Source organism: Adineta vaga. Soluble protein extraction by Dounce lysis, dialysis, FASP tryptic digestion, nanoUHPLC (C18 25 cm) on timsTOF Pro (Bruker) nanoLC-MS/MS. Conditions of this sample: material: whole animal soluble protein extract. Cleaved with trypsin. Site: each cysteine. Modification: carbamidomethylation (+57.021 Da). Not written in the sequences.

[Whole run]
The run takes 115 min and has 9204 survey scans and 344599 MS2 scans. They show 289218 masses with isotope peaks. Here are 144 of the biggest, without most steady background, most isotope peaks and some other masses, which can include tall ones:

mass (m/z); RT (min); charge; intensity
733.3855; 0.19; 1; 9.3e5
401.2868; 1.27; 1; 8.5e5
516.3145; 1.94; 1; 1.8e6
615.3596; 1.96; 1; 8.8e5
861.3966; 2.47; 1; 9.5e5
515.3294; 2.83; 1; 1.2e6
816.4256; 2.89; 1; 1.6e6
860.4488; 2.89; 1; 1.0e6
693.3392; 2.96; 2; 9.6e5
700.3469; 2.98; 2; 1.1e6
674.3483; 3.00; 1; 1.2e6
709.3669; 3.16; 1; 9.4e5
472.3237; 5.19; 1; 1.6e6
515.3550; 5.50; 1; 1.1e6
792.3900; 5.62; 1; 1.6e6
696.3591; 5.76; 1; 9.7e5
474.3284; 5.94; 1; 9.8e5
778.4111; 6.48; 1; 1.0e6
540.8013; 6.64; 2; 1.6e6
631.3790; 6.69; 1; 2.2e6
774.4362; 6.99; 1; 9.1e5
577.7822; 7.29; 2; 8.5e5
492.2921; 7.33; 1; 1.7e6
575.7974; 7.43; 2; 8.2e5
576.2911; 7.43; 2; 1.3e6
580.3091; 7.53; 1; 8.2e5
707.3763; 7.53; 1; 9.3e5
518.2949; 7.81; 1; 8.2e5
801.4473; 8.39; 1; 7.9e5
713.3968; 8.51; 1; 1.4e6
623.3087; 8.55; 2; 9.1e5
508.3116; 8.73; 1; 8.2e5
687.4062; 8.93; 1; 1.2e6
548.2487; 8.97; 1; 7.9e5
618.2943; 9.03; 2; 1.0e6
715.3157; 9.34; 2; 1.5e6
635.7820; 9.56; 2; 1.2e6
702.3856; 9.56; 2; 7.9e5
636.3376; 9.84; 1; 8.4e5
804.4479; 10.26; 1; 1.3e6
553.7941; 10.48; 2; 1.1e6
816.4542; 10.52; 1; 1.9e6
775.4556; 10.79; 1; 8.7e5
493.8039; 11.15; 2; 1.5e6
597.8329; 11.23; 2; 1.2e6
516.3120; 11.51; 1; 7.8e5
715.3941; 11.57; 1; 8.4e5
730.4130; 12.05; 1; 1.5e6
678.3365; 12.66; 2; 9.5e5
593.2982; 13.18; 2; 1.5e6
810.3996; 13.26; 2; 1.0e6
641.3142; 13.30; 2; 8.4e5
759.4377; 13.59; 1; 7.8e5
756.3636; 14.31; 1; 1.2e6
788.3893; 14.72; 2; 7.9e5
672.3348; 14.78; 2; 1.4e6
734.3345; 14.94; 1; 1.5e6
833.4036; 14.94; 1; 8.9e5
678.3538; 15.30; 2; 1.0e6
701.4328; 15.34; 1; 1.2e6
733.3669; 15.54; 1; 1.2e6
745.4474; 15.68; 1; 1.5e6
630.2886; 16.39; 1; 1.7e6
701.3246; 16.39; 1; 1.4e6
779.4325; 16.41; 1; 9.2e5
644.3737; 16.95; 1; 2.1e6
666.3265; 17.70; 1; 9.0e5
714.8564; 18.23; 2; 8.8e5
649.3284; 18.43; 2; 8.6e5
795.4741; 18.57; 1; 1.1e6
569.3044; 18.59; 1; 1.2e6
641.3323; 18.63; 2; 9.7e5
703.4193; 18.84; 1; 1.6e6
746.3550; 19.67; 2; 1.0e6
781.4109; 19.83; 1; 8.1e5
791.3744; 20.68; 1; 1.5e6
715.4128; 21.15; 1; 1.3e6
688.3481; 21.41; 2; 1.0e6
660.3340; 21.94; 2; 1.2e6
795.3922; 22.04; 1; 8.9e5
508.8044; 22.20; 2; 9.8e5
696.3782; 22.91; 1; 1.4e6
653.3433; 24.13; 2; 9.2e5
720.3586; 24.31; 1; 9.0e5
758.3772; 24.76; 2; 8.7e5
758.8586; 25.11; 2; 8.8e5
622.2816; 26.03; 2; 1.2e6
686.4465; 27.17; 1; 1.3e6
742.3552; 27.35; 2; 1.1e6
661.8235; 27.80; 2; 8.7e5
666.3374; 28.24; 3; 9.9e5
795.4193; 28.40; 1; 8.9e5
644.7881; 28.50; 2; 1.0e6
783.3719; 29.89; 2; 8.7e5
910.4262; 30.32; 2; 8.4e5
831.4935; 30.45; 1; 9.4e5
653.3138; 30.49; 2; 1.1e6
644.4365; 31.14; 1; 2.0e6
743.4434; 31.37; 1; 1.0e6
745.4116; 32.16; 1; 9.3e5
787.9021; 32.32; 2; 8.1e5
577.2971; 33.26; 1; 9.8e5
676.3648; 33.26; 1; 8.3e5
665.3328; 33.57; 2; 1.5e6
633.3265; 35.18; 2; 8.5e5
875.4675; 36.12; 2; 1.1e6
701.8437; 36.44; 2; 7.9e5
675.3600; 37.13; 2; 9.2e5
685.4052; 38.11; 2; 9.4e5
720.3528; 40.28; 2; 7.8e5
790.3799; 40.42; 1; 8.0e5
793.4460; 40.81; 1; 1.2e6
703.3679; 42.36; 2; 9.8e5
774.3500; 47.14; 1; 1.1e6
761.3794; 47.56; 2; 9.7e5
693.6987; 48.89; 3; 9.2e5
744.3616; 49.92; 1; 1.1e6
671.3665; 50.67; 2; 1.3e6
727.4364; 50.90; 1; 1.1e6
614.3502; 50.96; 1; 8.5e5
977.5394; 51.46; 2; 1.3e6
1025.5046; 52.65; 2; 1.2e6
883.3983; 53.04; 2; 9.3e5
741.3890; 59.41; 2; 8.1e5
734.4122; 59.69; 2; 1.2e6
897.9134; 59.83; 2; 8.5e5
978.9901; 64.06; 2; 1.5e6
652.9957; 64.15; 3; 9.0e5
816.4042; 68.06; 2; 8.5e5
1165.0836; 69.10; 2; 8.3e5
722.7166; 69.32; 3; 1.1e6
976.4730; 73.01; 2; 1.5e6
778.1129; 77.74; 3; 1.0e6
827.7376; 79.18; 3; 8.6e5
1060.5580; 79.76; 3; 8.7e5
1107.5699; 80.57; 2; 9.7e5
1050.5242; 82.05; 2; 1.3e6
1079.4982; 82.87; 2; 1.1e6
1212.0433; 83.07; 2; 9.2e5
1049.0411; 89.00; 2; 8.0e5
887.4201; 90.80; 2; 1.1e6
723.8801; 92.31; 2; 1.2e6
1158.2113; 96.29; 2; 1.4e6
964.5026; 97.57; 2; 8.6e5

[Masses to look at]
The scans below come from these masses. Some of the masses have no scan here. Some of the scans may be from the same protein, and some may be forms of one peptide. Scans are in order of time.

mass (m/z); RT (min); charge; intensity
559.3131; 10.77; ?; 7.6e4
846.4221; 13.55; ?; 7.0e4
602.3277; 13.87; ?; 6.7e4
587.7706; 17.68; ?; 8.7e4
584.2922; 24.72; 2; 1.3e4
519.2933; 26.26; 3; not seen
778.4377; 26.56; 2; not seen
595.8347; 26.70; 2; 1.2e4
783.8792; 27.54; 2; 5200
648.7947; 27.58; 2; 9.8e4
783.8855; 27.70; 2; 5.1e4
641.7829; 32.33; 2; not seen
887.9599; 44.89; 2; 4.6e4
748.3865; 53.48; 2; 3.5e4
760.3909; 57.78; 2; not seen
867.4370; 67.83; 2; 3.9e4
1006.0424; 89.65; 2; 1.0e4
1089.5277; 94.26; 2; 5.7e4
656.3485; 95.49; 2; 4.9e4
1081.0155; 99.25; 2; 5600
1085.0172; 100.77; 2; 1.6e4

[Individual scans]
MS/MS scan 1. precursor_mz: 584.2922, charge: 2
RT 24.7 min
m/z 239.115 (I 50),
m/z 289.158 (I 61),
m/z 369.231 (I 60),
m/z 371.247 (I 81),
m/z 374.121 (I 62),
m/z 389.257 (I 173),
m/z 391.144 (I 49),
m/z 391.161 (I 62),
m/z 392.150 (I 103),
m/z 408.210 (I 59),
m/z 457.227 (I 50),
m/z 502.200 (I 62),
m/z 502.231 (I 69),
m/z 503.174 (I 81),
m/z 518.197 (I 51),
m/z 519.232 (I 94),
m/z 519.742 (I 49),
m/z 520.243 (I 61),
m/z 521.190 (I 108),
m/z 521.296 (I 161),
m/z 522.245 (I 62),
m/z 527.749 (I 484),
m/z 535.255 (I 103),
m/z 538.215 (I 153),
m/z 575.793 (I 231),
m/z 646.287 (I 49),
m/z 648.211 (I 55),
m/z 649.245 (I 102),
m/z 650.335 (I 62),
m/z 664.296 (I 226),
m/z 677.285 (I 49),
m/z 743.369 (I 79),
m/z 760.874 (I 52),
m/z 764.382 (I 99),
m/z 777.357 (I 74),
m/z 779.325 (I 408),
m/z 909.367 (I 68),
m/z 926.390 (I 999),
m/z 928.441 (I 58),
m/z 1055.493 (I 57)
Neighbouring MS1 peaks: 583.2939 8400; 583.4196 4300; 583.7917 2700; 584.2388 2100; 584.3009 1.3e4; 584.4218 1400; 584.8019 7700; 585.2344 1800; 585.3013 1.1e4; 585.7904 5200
Identified fragments:
ion	m/z
y4	535.255
y5	664.296
y6	779.325
y7	926.390
y8++	527.749
b3	389.257
y5-H2O	646.287
y7-NH3	909.367
y8-NH3++	519.232
b3-H2O	371.247
b8-H2O++	502.231
int. DEE	374.121
int. KFDE	520.243
int. FDEE	521.190
Possible peptides:
#1 LKFDEEQMK (confidence 95%)
From: a variant or close relative of RING-type domain-containing protein (XAT740_LOCUS2605, A0A813SD43, Adineta ricciae)

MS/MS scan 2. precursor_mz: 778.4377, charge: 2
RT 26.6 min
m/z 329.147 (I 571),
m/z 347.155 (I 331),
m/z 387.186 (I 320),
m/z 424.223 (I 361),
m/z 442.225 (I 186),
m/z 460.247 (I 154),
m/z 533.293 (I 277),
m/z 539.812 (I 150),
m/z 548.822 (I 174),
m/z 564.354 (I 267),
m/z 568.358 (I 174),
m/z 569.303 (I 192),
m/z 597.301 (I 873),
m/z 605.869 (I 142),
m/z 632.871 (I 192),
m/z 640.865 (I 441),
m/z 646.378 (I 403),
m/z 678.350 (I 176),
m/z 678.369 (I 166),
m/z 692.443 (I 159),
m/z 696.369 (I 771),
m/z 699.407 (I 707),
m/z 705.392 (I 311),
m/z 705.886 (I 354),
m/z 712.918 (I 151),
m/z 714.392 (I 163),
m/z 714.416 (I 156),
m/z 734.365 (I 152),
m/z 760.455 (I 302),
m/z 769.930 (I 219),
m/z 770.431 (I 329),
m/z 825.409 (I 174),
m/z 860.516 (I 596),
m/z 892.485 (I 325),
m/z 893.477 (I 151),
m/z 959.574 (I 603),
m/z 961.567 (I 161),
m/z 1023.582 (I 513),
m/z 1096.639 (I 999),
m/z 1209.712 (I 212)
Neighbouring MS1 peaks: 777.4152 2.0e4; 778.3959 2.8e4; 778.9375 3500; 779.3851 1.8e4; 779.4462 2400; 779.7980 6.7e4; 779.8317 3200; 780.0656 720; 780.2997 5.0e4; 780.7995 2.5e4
Identified fragments:
ion	m/z
y4	533.293
y5	646.378
y7	860.516
y8	959.574
y9	1096.639
y9++	548.822
y10	1209.712
y12++	699.407
b4	347.155
b5	460.247
b6	597.301
b7	696.369
b10	1023.582
b12++	640.865
b13++	705.392
y3-H2O	387.186
y9-H2O++	539.812
b4-H2O	329.147
b5-H2O	442.225
b7-H2O	678.350
b9-H2O	892.485
a6	569.303
precursor-NH3++	769.930
precursor-NH3++ iso1	770.431
Possible peptides:
#1 SASTIHVTILKEEK (confidence 99%)
From: RING-type domain-containing protein (XAT740_LOCUS2605, A0A813SD43, Adineta ricciae)

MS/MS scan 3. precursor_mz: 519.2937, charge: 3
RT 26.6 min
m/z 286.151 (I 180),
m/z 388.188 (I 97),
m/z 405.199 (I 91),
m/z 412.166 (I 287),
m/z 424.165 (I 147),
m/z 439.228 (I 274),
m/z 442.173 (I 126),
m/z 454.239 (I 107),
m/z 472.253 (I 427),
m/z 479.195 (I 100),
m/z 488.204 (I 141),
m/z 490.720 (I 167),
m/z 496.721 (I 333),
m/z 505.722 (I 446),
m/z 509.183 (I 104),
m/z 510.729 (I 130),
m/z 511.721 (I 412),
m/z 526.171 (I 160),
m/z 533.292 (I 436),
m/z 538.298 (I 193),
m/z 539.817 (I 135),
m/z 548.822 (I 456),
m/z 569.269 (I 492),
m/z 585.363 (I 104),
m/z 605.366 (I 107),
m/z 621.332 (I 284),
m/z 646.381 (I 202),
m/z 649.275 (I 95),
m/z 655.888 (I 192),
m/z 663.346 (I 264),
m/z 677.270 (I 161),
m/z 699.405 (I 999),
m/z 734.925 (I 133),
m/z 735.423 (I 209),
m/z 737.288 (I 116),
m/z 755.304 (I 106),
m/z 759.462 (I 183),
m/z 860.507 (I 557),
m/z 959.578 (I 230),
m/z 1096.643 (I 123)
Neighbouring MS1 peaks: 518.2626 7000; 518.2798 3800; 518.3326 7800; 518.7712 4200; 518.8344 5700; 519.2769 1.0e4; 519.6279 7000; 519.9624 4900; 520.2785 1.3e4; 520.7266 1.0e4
Same neutral mass as scan 2, at another charge and at about the same time. Shared peaks include that scan's y4, y5, y7, y8, y9, y9++ and y12++.
Identified fragments:
ion	m/z
y3	405.199
y4	533.292
y5	646.381
y6	759.462
y7	860.507
y8	959.578
y9	1096.643
y9++	548.822
y10++	605.366
y11++	655.888
y12++	699.405
y13++	734.925
y9-H2O++	539.817
int. STIH	439.228
y13++ iso1	735.423
Possible peptides:
#1 SASTIHVTILKEEK (confidence 99%)
From: RING-type domain-containing protein (XAT740_LOCUS2605, A0A813SD43, Adineta ricciae)

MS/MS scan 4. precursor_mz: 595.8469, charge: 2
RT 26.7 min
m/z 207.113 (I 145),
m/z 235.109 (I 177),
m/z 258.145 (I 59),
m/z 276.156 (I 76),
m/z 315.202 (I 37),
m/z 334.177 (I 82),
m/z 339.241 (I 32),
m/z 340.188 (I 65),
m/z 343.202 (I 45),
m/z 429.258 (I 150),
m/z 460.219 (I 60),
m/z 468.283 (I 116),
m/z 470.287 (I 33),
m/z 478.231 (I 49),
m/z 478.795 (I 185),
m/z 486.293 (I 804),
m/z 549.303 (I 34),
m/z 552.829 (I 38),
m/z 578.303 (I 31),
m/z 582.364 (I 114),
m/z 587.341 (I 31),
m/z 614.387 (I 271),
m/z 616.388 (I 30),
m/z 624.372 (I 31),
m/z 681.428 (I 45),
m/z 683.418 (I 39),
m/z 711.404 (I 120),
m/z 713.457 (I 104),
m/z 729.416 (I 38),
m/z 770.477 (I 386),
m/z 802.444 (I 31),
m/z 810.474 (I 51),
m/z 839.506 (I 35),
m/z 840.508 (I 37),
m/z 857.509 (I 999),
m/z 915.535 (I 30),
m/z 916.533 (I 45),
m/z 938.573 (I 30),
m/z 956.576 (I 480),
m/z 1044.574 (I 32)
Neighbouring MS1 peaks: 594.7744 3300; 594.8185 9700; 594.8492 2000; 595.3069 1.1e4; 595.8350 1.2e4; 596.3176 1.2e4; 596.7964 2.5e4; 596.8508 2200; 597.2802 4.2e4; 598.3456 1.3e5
Identified fragments:
ion	m/z
y2	276.156
y4	486.293
y5	614.387
y6	713.457
y7	770.477
y8	857.509
y8++	429.258
y9	956.576
y9++	478.795
b2	235.109
b3	334.177
b5	478.231
b8	802.444
b9	915.535
b10	1044.574
y2-H2O	258.145
y4-H2O	468.283
y8-H2O	839.506
y9-H2O	938.573
b5-H2O	460.219
a2	207.113
int. KPI	339.241
int. PIE	340.188
y8-H2O iso1	840.508
Possible peptides:
#1 SFVSGVKPIEK (confidence 99%)
From: Hyaluronan/mRNA-binding protein domain-containing protein (EDS130_LOCUS14630, A0A816EG21, Adineta ricciae)

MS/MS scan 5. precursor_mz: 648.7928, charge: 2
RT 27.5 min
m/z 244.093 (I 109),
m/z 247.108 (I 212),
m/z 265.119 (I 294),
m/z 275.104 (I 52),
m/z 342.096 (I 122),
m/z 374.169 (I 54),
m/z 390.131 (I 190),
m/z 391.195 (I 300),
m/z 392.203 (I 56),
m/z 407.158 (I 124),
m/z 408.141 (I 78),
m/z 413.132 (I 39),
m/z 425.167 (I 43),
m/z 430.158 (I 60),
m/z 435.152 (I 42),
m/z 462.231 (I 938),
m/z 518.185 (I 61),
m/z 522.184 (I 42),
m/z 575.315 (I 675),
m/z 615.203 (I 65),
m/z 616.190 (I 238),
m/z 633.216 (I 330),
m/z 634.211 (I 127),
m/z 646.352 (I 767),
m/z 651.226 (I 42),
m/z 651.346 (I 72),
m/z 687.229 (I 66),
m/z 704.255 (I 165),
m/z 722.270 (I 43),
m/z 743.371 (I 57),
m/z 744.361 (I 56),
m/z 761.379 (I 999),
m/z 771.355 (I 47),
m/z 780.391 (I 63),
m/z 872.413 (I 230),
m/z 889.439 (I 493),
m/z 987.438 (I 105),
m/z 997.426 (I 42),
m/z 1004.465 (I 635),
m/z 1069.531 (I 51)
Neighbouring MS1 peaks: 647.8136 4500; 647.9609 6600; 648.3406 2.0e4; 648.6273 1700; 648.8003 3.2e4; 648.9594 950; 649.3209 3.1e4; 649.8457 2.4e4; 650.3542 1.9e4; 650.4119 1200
Identified fragments: nothing assigned
Possible peptides: no reliable match

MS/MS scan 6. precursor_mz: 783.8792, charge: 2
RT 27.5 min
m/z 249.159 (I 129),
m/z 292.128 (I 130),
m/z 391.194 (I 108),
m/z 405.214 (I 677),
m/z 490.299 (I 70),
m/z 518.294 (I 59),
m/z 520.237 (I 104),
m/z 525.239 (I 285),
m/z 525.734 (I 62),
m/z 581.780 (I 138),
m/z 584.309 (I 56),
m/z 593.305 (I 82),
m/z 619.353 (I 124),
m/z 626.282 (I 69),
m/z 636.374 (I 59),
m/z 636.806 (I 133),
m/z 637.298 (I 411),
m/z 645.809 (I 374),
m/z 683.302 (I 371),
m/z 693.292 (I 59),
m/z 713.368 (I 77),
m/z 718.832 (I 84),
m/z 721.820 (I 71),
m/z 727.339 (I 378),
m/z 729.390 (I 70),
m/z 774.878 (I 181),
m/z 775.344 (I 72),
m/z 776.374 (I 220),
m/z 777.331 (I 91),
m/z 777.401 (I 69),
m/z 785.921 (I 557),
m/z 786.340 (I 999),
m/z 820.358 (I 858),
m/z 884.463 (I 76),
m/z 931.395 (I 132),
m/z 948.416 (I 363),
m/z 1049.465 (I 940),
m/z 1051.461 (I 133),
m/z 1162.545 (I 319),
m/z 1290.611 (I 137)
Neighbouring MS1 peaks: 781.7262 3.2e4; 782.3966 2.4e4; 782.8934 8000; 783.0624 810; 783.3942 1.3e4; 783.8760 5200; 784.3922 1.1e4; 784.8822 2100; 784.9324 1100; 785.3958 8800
Identified fragments:
ion	m/z
y3	391.194
y4	520.237
y5	683.302
y6	820.358
y7	948.416
y8	1049.465
y8++	525.239
y9	1162.545
y9++	581.780
y10	1290.611
y10++	645.809
y11++	727.339
b3	405.214
b4	518.294
b5	619.353
b7	884.463
y7-NH3	931.395
y10-H2O++	636.806
y10-NH3++	637.298
y11-NH3++	718.832
b6-H2O	729.390
a2	249.159
a4	490.299
precursor-H2O++	774.878
int. YQ	292.128
Possible peptides:
#1 LYQLTQHYEESR (confidence 99%)
From: RING-type domain-containing protein (XAT740_LOCUS2605, A0A813SD43, Adineta ricciae)

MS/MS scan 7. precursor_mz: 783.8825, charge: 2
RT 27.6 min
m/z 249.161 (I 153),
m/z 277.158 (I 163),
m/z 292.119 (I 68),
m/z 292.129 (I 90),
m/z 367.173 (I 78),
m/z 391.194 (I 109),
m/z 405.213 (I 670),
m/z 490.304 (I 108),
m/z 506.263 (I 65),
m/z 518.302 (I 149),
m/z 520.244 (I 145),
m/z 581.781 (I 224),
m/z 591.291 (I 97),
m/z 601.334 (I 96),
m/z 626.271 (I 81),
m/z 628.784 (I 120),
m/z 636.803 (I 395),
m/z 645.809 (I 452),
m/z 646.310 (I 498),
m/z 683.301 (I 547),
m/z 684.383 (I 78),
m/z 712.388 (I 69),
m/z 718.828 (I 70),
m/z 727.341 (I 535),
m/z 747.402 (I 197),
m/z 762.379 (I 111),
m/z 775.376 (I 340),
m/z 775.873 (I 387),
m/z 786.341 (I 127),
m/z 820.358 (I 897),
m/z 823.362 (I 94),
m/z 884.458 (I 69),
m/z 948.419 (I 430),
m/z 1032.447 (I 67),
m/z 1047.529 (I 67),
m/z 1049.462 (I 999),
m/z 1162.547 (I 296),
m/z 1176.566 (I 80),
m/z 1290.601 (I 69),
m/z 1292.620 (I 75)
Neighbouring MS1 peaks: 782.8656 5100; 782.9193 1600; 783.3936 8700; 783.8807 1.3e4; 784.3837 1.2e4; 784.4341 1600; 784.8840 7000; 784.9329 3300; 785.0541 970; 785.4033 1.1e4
The same precursor as scan 6 and at about the same time. Recurring here: that scan's y6, y7, y8, y9, y9++, y10, y10++ and y11++.
Identified fragments:
ion	m/z
y3	391.194
y4	520.244
y5	683.301
y6	820.358
y7	948.419
y8	1049.462
y9	1162.547
y9++	581.781
y10	1290.601
y10++	645.809
y11++	727.341
b2	277.158
b3	405.213
b4	518.302
b6	747.402
b7	884.458
b8	1047.529
b9	1176.566
y8-NH3	1032.447
y10-H2O++	636.803
y11-NH3++	718.828
b5-H2O	601.334
a2	249.161
a4	490.304
precursor-NH3++	775.376
int. YQ	292.129
int. TQH	367.173
int. YQLT	506.263
y10++ iso1	646.310
precursor-NH3++ iso1	775.873
Possible peptides:
#1 LYQLTQHYEESR (confidence 99%)
From: RING-type domain-containing protein (XAT740_LOCUS2605, A0A813SD43, Adineta ricciae)

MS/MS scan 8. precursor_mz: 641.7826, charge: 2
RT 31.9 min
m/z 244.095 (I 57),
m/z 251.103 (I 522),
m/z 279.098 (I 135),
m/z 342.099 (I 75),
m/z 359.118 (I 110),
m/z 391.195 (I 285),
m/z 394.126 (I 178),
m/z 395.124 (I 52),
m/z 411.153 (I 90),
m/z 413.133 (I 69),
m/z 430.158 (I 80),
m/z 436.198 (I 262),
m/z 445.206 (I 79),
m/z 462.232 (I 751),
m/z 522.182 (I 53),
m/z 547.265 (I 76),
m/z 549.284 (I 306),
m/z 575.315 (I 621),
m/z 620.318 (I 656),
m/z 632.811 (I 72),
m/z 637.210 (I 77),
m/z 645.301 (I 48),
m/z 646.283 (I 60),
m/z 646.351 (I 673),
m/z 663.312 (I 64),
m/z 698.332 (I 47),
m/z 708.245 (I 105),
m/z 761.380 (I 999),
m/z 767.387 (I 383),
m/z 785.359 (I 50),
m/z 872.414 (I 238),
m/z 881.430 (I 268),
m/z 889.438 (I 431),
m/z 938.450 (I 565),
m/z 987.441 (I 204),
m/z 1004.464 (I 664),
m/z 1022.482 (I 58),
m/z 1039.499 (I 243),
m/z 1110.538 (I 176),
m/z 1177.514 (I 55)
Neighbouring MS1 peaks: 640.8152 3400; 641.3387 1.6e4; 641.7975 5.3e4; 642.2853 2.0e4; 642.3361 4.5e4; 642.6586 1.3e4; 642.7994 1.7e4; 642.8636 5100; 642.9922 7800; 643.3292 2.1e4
Identified fragments:
ion	m/z
y3	391.195
y4	462.232
y5	575.315
y6	646.351
y7	761.380
y8	889.438
y9	1004.464
b2	279.098
b3	394.126
b4	522.182
b5	637.210
b6	708.245
y4-NH3	445.206
y8-NH3	872.414
y9-NH3	987.441
a2	251.103
int. DQ	244.095
int. DQD	359.118
int. DQDA	430.158
Possible peptides:
#1 DYDQDALATDR (confidence 99%)
From: Hyaluronan/mRNA-binding protein domain-containing protein (EDS130_LOCUS14630, A0A816EG21, Adineta ricciae)

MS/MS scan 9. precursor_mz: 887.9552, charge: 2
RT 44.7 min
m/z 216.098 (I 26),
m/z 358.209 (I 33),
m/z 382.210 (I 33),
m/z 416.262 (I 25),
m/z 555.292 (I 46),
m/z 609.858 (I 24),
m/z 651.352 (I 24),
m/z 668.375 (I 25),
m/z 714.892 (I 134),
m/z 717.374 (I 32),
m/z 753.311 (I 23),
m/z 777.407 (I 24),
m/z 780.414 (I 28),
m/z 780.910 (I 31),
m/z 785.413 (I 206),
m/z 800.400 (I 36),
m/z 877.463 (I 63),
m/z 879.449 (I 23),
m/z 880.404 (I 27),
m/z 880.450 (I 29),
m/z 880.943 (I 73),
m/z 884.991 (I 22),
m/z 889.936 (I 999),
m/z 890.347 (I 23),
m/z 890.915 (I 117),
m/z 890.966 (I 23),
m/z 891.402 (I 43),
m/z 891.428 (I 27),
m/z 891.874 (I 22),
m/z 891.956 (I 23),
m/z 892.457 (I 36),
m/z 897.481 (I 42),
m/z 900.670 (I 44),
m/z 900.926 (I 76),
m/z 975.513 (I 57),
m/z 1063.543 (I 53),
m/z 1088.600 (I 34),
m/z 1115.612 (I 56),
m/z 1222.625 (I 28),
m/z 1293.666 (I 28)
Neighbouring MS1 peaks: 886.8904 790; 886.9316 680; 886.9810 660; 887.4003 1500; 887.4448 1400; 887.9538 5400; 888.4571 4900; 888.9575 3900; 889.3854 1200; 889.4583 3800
Identified fragments: nothing assigned
Possible peptides: no reliable match

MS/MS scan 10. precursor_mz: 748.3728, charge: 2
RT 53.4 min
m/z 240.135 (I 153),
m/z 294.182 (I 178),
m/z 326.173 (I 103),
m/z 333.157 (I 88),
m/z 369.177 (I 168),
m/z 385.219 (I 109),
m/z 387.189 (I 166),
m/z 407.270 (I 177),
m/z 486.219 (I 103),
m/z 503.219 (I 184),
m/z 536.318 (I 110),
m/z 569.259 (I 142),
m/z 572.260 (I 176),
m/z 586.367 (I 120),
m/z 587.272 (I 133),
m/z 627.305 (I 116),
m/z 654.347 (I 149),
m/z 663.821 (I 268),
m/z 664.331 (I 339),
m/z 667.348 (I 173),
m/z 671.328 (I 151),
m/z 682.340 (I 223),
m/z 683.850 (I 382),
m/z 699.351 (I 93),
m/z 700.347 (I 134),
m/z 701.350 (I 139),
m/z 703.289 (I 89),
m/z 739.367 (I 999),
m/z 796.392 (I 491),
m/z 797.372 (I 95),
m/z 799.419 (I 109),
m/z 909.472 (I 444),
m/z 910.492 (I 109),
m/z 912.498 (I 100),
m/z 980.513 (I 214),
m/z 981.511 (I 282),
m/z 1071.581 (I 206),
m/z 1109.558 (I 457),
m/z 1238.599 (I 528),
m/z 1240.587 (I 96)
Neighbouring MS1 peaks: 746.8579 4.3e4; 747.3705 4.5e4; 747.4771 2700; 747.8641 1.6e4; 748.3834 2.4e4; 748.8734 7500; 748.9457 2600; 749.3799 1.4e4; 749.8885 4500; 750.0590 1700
Identified fragments:
ion	m/z
y2	294.182
y3	407.270
y4	536.318
y5	667.348
y6	796.392
y7	909.472
y8	980.513
y9	1109.558
y10	1238.599
y11++	683.850
b3	387.189
b5	587.272
b6	700.347
b2-H2O	240.135
b3-H2O	369.177
b5-H2O	569.259
b6-H2O	682.340
precursor-H2O++	739.367
int. LEME	503.219
Possible peptides:
#1 EKEEALEMEIFK (confidence 99%)
From: RING-type domain-containing protein (XAT740_LOCUS2605, A0A813SD43, Adineta ricciae)

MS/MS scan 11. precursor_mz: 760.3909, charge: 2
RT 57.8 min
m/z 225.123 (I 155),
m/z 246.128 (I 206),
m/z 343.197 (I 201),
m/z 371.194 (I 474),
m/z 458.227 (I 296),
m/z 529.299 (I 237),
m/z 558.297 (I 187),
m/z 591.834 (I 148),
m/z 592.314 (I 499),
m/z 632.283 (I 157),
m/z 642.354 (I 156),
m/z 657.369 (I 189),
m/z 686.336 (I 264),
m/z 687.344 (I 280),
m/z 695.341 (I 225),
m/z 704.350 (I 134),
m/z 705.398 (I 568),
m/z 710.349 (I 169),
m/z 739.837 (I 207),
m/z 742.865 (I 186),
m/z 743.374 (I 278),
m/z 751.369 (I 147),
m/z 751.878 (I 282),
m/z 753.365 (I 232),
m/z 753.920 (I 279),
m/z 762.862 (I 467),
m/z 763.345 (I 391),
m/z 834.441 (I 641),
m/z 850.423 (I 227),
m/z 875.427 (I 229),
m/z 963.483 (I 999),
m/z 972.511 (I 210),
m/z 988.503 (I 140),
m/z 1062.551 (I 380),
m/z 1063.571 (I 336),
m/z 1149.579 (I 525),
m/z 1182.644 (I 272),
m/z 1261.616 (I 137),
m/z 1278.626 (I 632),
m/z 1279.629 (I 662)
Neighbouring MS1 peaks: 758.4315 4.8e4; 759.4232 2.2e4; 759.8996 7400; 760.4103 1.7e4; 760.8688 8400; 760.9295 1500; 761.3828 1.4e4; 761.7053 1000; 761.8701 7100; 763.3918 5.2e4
Identified fragments:
ion	m/z
y5	592.314
y6	705.398
y7	834.441
y8	963.483
y9	1062.551
y10	1149.579
y11	1278.626
b3	371.194
b4	458.227
b6	686.336
b2-NH3	225.123
a3	343.197
precursor-NH3++	751.878
y11 iso1	1279.629
Possible peptides:
#1 LQESVEELNSIMK (confidence 99%)
From: RING-type domain-containing protein (XAT740_LOCUS2605, A0A813SD43, Adineta ricciae)

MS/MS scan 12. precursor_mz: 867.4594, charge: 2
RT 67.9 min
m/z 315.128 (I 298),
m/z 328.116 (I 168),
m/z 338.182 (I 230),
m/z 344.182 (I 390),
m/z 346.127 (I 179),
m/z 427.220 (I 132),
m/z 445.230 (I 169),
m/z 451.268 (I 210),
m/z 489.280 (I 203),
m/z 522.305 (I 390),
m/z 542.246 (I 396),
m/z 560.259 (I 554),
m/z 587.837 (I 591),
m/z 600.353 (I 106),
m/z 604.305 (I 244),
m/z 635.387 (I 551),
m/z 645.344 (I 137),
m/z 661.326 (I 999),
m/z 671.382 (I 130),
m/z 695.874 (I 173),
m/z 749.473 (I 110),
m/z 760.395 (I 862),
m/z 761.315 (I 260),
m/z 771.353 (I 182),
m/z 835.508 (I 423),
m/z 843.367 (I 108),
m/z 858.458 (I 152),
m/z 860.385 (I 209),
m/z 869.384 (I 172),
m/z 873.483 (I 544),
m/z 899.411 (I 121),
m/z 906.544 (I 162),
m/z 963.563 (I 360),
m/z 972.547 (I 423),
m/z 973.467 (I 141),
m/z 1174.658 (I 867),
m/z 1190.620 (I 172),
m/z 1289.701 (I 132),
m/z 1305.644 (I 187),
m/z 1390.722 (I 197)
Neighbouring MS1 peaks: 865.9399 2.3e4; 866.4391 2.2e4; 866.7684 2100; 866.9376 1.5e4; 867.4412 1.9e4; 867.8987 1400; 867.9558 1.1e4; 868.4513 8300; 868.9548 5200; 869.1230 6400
Identified fragments:
ion	m/z
y2	338.182
y3	451.268
y4	522.305
y5	635.387
y7	835.508
y8	906.544
y9	963.563
y11	1174.658
y11++	587.837
y12	1289.701
y12++	645.344
y13	1390.722
y13++	695.874
y14++	760.395
b3	344.182
b4	445.230
b5	560.259
b7	771.353
b9	899.411
b4-H2O	427.220
b5-H2O	542.246
precursor-H2O++	858.458
int. ETD-H2O	328.116
int. ETD	346.127
Possible peptides:
#1 TIETDPNGASILAIYR (confidence 99%)
From: RING-type domain-containing protein (XAT740_LOCUS2605, A0A813SD43, Adineta ricciae)
Probably co-isolated: ANEIDSMVLVGDVTNR (2+, m/z 866.93): b3 315.128, y4 489.280, y5 604.305, y6 661.326, b7 761.315, b8 860.385, y8 873.483, y9 972.547, b9 973.467, y11 1190.620, y12 1305.644

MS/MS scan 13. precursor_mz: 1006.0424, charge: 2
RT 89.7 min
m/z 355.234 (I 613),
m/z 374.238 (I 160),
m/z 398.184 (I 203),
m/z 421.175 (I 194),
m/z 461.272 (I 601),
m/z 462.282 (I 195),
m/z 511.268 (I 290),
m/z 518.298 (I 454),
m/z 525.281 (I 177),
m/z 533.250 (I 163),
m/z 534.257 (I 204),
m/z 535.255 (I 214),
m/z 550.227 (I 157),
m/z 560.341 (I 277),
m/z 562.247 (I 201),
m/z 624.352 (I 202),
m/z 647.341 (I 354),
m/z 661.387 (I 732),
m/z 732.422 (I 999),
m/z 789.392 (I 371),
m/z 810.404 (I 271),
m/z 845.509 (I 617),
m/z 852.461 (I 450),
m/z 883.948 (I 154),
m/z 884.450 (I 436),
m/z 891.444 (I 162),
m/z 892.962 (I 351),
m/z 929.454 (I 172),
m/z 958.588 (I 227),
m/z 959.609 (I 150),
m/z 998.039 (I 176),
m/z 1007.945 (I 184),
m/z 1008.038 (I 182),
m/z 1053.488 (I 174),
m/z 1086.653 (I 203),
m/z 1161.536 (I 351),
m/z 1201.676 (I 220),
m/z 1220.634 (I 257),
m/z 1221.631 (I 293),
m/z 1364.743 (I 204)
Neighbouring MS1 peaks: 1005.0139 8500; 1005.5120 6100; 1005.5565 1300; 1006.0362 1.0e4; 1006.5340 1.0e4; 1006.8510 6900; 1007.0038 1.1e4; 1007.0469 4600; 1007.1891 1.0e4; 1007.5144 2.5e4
Identified fragments:
ion	m/z
y3	374.238
y4	461.272
y5	560.341
y6	661.387
y7	732.422
y8	845.509
y9	958.588
y10	1086.653
y11	1201.676
y12	1364.743
y15++	892.962
b3	355.234
b4	518.298
b5	647.341
b6	810.404
b8	1053.488
y15-H2O++	883.948
y15-NH3++	884.450
int. QYE	421.175
int. IQYE	534.257
Possible peptides:
#1 LIQYEYDQLLATVSNLK (confidence 99%)
From: RING-type domain-containing protein (XAT740_LOCUS2605, A0A813SD43, Adineta ricciae)

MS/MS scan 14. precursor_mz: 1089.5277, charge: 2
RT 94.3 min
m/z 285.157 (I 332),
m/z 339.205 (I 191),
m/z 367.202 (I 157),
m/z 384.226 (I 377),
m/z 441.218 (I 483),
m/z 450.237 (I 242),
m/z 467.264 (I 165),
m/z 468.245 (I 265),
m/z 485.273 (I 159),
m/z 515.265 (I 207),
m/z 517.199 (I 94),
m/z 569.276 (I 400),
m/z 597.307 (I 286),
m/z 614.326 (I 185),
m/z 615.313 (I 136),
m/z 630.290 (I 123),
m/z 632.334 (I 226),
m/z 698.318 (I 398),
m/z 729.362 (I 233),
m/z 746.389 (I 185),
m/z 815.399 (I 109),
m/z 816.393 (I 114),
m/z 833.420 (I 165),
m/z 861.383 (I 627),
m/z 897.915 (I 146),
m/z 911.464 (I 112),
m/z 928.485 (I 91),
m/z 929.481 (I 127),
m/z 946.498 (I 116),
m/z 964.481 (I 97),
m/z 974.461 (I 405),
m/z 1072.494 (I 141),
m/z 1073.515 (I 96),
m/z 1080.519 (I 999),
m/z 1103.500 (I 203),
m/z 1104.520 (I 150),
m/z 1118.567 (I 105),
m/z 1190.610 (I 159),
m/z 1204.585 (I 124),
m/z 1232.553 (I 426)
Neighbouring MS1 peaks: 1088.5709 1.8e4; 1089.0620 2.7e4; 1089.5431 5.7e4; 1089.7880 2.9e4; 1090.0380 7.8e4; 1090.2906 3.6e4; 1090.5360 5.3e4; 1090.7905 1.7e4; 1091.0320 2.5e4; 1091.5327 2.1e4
Identified fragments:
ion	m/z
y3	441.218
y4	569.276
y5	698.318
y6	861.383
y7	974.461
y8	1103.500
y9	1232.553
y14++	897.915
b3	285.157
b4	384.226
b5	485.273
b6	632.334
b7	746.389
b8	833.420
b9	946.498
b11	1204.585
b4-NH3	367.202
b5-H2O	467.264
b5-NH3	468.245
b6-H2O	614.326
b6-NH3	615.313
b7-NH3	729.362
b8-H2O	815.399
b8-NH3	816.393
b9-H2O	928.485
b9-NH3	929.481
precursor-H2O++	1080.519
Possible peptides:
#1 QGVVTFNSIEELYEQYMK (confidence 99%)
From: a variant or close relative of RING-type domain-containing protein (XAT740_LOCUS2605, A0A813SD43, Adineta ricciae)

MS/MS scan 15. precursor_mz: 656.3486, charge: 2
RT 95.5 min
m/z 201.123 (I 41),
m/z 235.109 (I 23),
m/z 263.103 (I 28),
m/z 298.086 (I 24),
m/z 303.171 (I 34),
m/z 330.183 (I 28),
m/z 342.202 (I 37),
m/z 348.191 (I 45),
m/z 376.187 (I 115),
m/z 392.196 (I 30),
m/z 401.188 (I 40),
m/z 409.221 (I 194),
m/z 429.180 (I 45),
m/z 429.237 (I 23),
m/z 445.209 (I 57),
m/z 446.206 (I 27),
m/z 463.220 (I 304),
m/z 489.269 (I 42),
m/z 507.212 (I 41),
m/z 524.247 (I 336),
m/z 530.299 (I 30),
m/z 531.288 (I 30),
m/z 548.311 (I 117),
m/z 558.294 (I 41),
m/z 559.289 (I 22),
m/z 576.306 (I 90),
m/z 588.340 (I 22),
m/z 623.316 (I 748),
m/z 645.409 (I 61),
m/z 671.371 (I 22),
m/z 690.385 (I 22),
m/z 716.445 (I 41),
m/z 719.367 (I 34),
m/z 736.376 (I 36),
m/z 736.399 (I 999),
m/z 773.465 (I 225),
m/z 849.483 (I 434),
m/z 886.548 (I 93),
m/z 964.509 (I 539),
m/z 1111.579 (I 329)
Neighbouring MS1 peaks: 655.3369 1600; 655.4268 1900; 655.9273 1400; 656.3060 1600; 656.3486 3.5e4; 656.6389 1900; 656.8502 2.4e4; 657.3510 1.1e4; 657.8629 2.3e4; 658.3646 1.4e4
Identified fragments:
ion	m/z
y3	409.221
y4	524.247
y5	623.316
y6	736.399
y7	849.483
y8	964.509
y9	1111.579
b2	201.123
b3	348.191
b4	463.220
b5	576.306
y3-NH3	392.196
y6-NH3	719.367
b3-H2O	330.183
b4-H2O	445.209
b5-H2O	558.294
b6-H2O	671.371
a5	548.311
int. YA	235.109
int. FD	263.103
int. DIL	342.202
int. LFD	376.187
int. LFDI	489.269
Possible peptides:
#1 SLFDILVDYAR (confidence 99%)
From: RING-type domain-containing protein (XAT740_LOCUS2605, A0A813SD43, Adineta ricciae)

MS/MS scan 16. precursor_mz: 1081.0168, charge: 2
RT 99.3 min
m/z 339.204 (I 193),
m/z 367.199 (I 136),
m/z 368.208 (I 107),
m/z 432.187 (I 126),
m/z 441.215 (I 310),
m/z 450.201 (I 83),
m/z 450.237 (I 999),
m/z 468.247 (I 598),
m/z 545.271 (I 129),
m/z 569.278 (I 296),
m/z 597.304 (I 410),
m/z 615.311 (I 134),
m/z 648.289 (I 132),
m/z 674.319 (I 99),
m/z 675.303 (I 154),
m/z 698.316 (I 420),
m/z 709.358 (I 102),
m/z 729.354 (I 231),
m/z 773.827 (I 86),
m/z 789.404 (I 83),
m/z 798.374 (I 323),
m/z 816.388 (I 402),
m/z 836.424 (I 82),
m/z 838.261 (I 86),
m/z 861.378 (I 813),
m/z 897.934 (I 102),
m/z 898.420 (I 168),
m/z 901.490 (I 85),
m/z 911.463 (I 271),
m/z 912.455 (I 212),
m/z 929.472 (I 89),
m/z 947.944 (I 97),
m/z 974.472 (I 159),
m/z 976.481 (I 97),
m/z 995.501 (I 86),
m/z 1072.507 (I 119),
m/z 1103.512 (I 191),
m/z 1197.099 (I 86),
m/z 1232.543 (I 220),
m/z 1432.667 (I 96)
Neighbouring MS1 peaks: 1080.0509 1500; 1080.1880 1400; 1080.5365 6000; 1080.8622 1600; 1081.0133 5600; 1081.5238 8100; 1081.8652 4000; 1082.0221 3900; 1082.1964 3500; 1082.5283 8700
Compared with scan 14, this peptide measures about 17.02 Da lighter. The peaks in common include scan 14's y3, y4, y5, y6, y7, y8 and y9. Shifted by that mass: scan 14's b4 to 367.199, b5 to 468.247, b6 to 615.311, b7 to 729.354, b8 to 816.388.
Identified fragments:
ion	m/z
y3	441.215
y4	569.278
y5	698.316
y6	861.378
y7	974.472
y8	1103.512
y9	1232.543
y11	1432.667
b4	367.199
b5	468.247
b6	615.311
b7	729.354
b8	816.388
b9	929.472
b5-H2O	450.237
b6-H2O	597.304
b8-H2O	798.374
b9-H2O	911.463
b9-NH3	912.455
a4	339.204
precursor-NH3++	1072.507
int. TFNS	450.201
Possible peptides:
#1 [-17.0265]-QGVVTFNSIEELYEQYMK (confidence 99%)
From: a variant or close relative of RING-type domain-containing protein (XAT740_LOCUS2605, A0A813SD43, Adineta ricciae)

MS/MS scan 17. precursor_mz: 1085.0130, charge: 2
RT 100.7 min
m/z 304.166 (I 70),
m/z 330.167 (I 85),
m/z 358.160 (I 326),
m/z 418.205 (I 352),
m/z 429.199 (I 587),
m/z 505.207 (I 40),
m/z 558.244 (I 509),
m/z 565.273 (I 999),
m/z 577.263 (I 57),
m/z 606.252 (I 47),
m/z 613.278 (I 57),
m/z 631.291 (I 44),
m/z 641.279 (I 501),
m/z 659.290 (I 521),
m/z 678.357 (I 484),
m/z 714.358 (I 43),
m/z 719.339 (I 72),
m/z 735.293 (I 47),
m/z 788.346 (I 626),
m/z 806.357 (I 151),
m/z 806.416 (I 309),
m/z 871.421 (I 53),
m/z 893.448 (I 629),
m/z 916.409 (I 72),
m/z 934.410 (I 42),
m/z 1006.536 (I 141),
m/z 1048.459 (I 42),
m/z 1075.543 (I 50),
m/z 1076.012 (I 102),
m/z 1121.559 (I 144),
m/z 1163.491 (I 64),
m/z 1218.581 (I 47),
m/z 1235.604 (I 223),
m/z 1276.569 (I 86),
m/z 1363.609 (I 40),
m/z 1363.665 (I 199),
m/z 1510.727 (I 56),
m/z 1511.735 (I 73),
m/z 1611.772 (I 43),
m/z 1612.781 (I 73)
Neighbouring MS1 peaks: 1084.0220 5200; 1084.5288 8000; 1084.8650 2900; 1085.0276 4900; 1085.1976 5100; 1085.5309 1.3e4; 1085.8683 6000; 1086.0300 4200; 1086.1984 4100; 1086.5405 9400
Identified fragments:
ion	m/z
y2	304.166
y3	418.205
y4	565.273
y5	678.357
y6	806.416
y7	893.448
y8	1006.536
y9	1121.559
y10	1235.604
y11	1363.665
y12	1510.727
y13	1611.772
b3	358.160
b4	429.199
b5	558.244
b6	659.290
b7	806.357
b8	934.410
b9	1048.459
b10	1163.491
b11	1276.569
b12	1363.609
y10-NH3	1218.581
b6-H2O	641.279
b7-H2O	788.346
b8-H2O	916.409
a3	330.167
a6	631.291
precursor-H2O++	1076.012
int. FQND	505.207
y12 iso1	1511.735
y13 iso1	1612.781
Possible peptides:
#1 [+42.0106]-SDLAETFQNDISQIFNER (confidence 99%)
From: RING-type domain-containing protein (XAT740_LOCUS2605, A0A813SD43, Adineta ricciae)

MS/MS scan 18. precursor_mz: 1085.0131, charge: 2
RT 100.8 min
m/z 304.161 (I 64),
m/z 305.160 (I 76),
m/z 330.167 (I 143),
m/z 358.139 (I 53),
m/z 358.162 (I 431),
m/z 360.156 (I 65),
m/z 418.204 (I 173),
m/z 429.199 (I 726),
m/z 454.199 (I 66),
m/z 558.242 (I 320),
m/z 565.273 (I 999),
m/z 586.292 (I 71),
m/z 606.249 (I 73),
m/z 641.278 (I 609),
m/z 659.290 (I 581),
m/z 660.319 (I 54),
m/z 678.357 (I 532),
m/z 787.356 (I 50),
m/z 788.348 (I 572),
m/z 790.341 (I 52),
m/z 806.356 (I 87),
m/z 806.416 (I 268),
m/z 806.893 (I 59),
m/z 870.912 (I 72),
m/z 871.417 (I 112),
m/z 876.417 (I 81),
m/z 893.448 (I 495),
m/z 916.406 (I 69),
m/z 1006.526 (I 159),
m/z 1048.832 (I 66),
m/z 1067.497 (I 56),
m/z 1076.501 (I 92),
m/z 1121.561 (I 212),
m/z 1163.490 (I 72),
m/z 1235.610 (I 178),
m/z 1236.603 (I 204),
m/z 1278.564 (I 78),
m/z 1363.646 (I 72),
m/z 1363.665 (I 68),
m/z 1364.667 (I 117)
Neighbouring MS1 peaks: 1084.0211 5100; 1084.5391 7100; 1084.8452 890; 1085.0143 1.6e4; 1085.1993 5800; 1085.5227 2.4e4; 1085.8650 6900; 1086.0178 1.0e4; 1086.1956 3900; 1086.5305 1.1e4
Same precursor as scan 17 and at about the same time. Recurring here: that scan's y4, y5, y6, y7, y8, y9, y10 and y11.
Identified fragments:
ion	m/z
y2	304.161
y3	418.204
y4	565.273
y5	678.357
y6	806.416
y7	893.448
y8	1006.526
y9	1121.561
y10	1235.610
y11	1363.665
y14++	870.912
b3	358.162
b4	429.199
b5	558.242
b6	659.290
b7	806.356
b10	1163.490
y7-NH3	876.417
b6-H2O	641.278
b7-H2O	788.348
b8-H2O	916.406
a3	330.167
precursor-NH3++	1076.501
int. QND	358.139
y14++ iso1	871.417
y10 iso1	1236.603
Possible peptides:
#1 [+42.0106]-SDLAETFQNDISQIFNER (confidence 99%)
From: RING-type domain-containing protein (XAT740_LOCUS2605, A0A813SD43, Adineta ricciae)

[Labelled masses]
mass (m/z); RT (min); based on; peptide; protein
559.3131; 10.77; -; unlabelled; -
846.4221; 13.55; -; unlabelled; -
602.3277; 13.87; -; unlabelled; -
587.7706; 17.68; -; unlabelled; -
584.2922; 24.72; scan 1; LKFDEEQMK; a variant or close relative of RING-type domain-containing protein (A0A813SD43)
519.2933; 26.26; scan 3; SASTIHVTILKEEK; RING-type domain-containing protein (A0A813SD43)
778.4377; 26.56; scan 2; SASTIHVTILKEEK; RING-type domain-containing protein (A0A813SD43)
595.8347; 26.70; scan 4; SFVSGVKPIEK; Hyaluronan/mRNA-binding protein domain-containing protein (A0A816EG21)
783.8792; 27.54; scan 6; LYQLTQHYEESR; RING-type domain-containing protein (A0A813SD43)
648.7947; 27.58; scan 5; unlabelled; -
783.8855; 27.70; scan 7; LYQLTQHYEESR; RING-type domain-containing protein (A0A813SD43)
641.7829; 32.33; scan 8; DYDQDALATDR; Hyaluronan/mRNA-binding protein domain-containing protein (A0A816EG21)
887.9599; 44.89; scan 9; unlabelled; -
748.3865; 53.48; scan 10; EKEEALEMEIFK; RING-type domain-containing protein (A0A813SD43)
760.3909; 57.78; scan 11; LQESVEELNSIMK; RING-type domain-containing protein (A0A813SD43)
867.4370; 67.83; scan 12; TIETDPNGASILAIYR; RING-type domain-containing protein (A0A813SD43)
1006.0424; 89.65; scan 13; LIQYEYDQLLATVSNLK; RING-type domain-containing protein (A0A813SD43)
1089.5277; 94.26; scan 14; QGVVTFNSIEELYEQYMK; a variant or close relative of RING-type domain-containing protein (A0A813SD43)
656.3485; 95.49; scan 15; SLFDILVDYAR; RING-type domain-containing protein (A0A813SD43)
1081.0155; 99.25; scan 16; [-17.0265]-QGVVTFNSIEELYEQYMK; a variant or close relative of RING-type domain-containing protein (A0A813SD43)
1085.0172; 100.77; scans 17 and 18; [+42.0106]-SDLAETFQNDISQIFNER; RING-type domain-containing protein (A0A813SD43)

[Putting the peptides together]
- Scans 1, 2, 3, 6, 7, 10, 11, 12, 13, 14, 15, 16, 17 and 18: 10 peptides of RING-type domain-containing protein (XAT740_LOCUS2605, A0A813SD43, Adineta ricciae) or of its close relatives.
- Scans 4 and 8: 2 peptides of Hyaluronan/mRNA-binding protein domain-containing protein (EDS130_LOCUS14630, A0A816EG21, Adineta ricciae). These scans cover residues 225-235 and 286-296 of its 531 residues.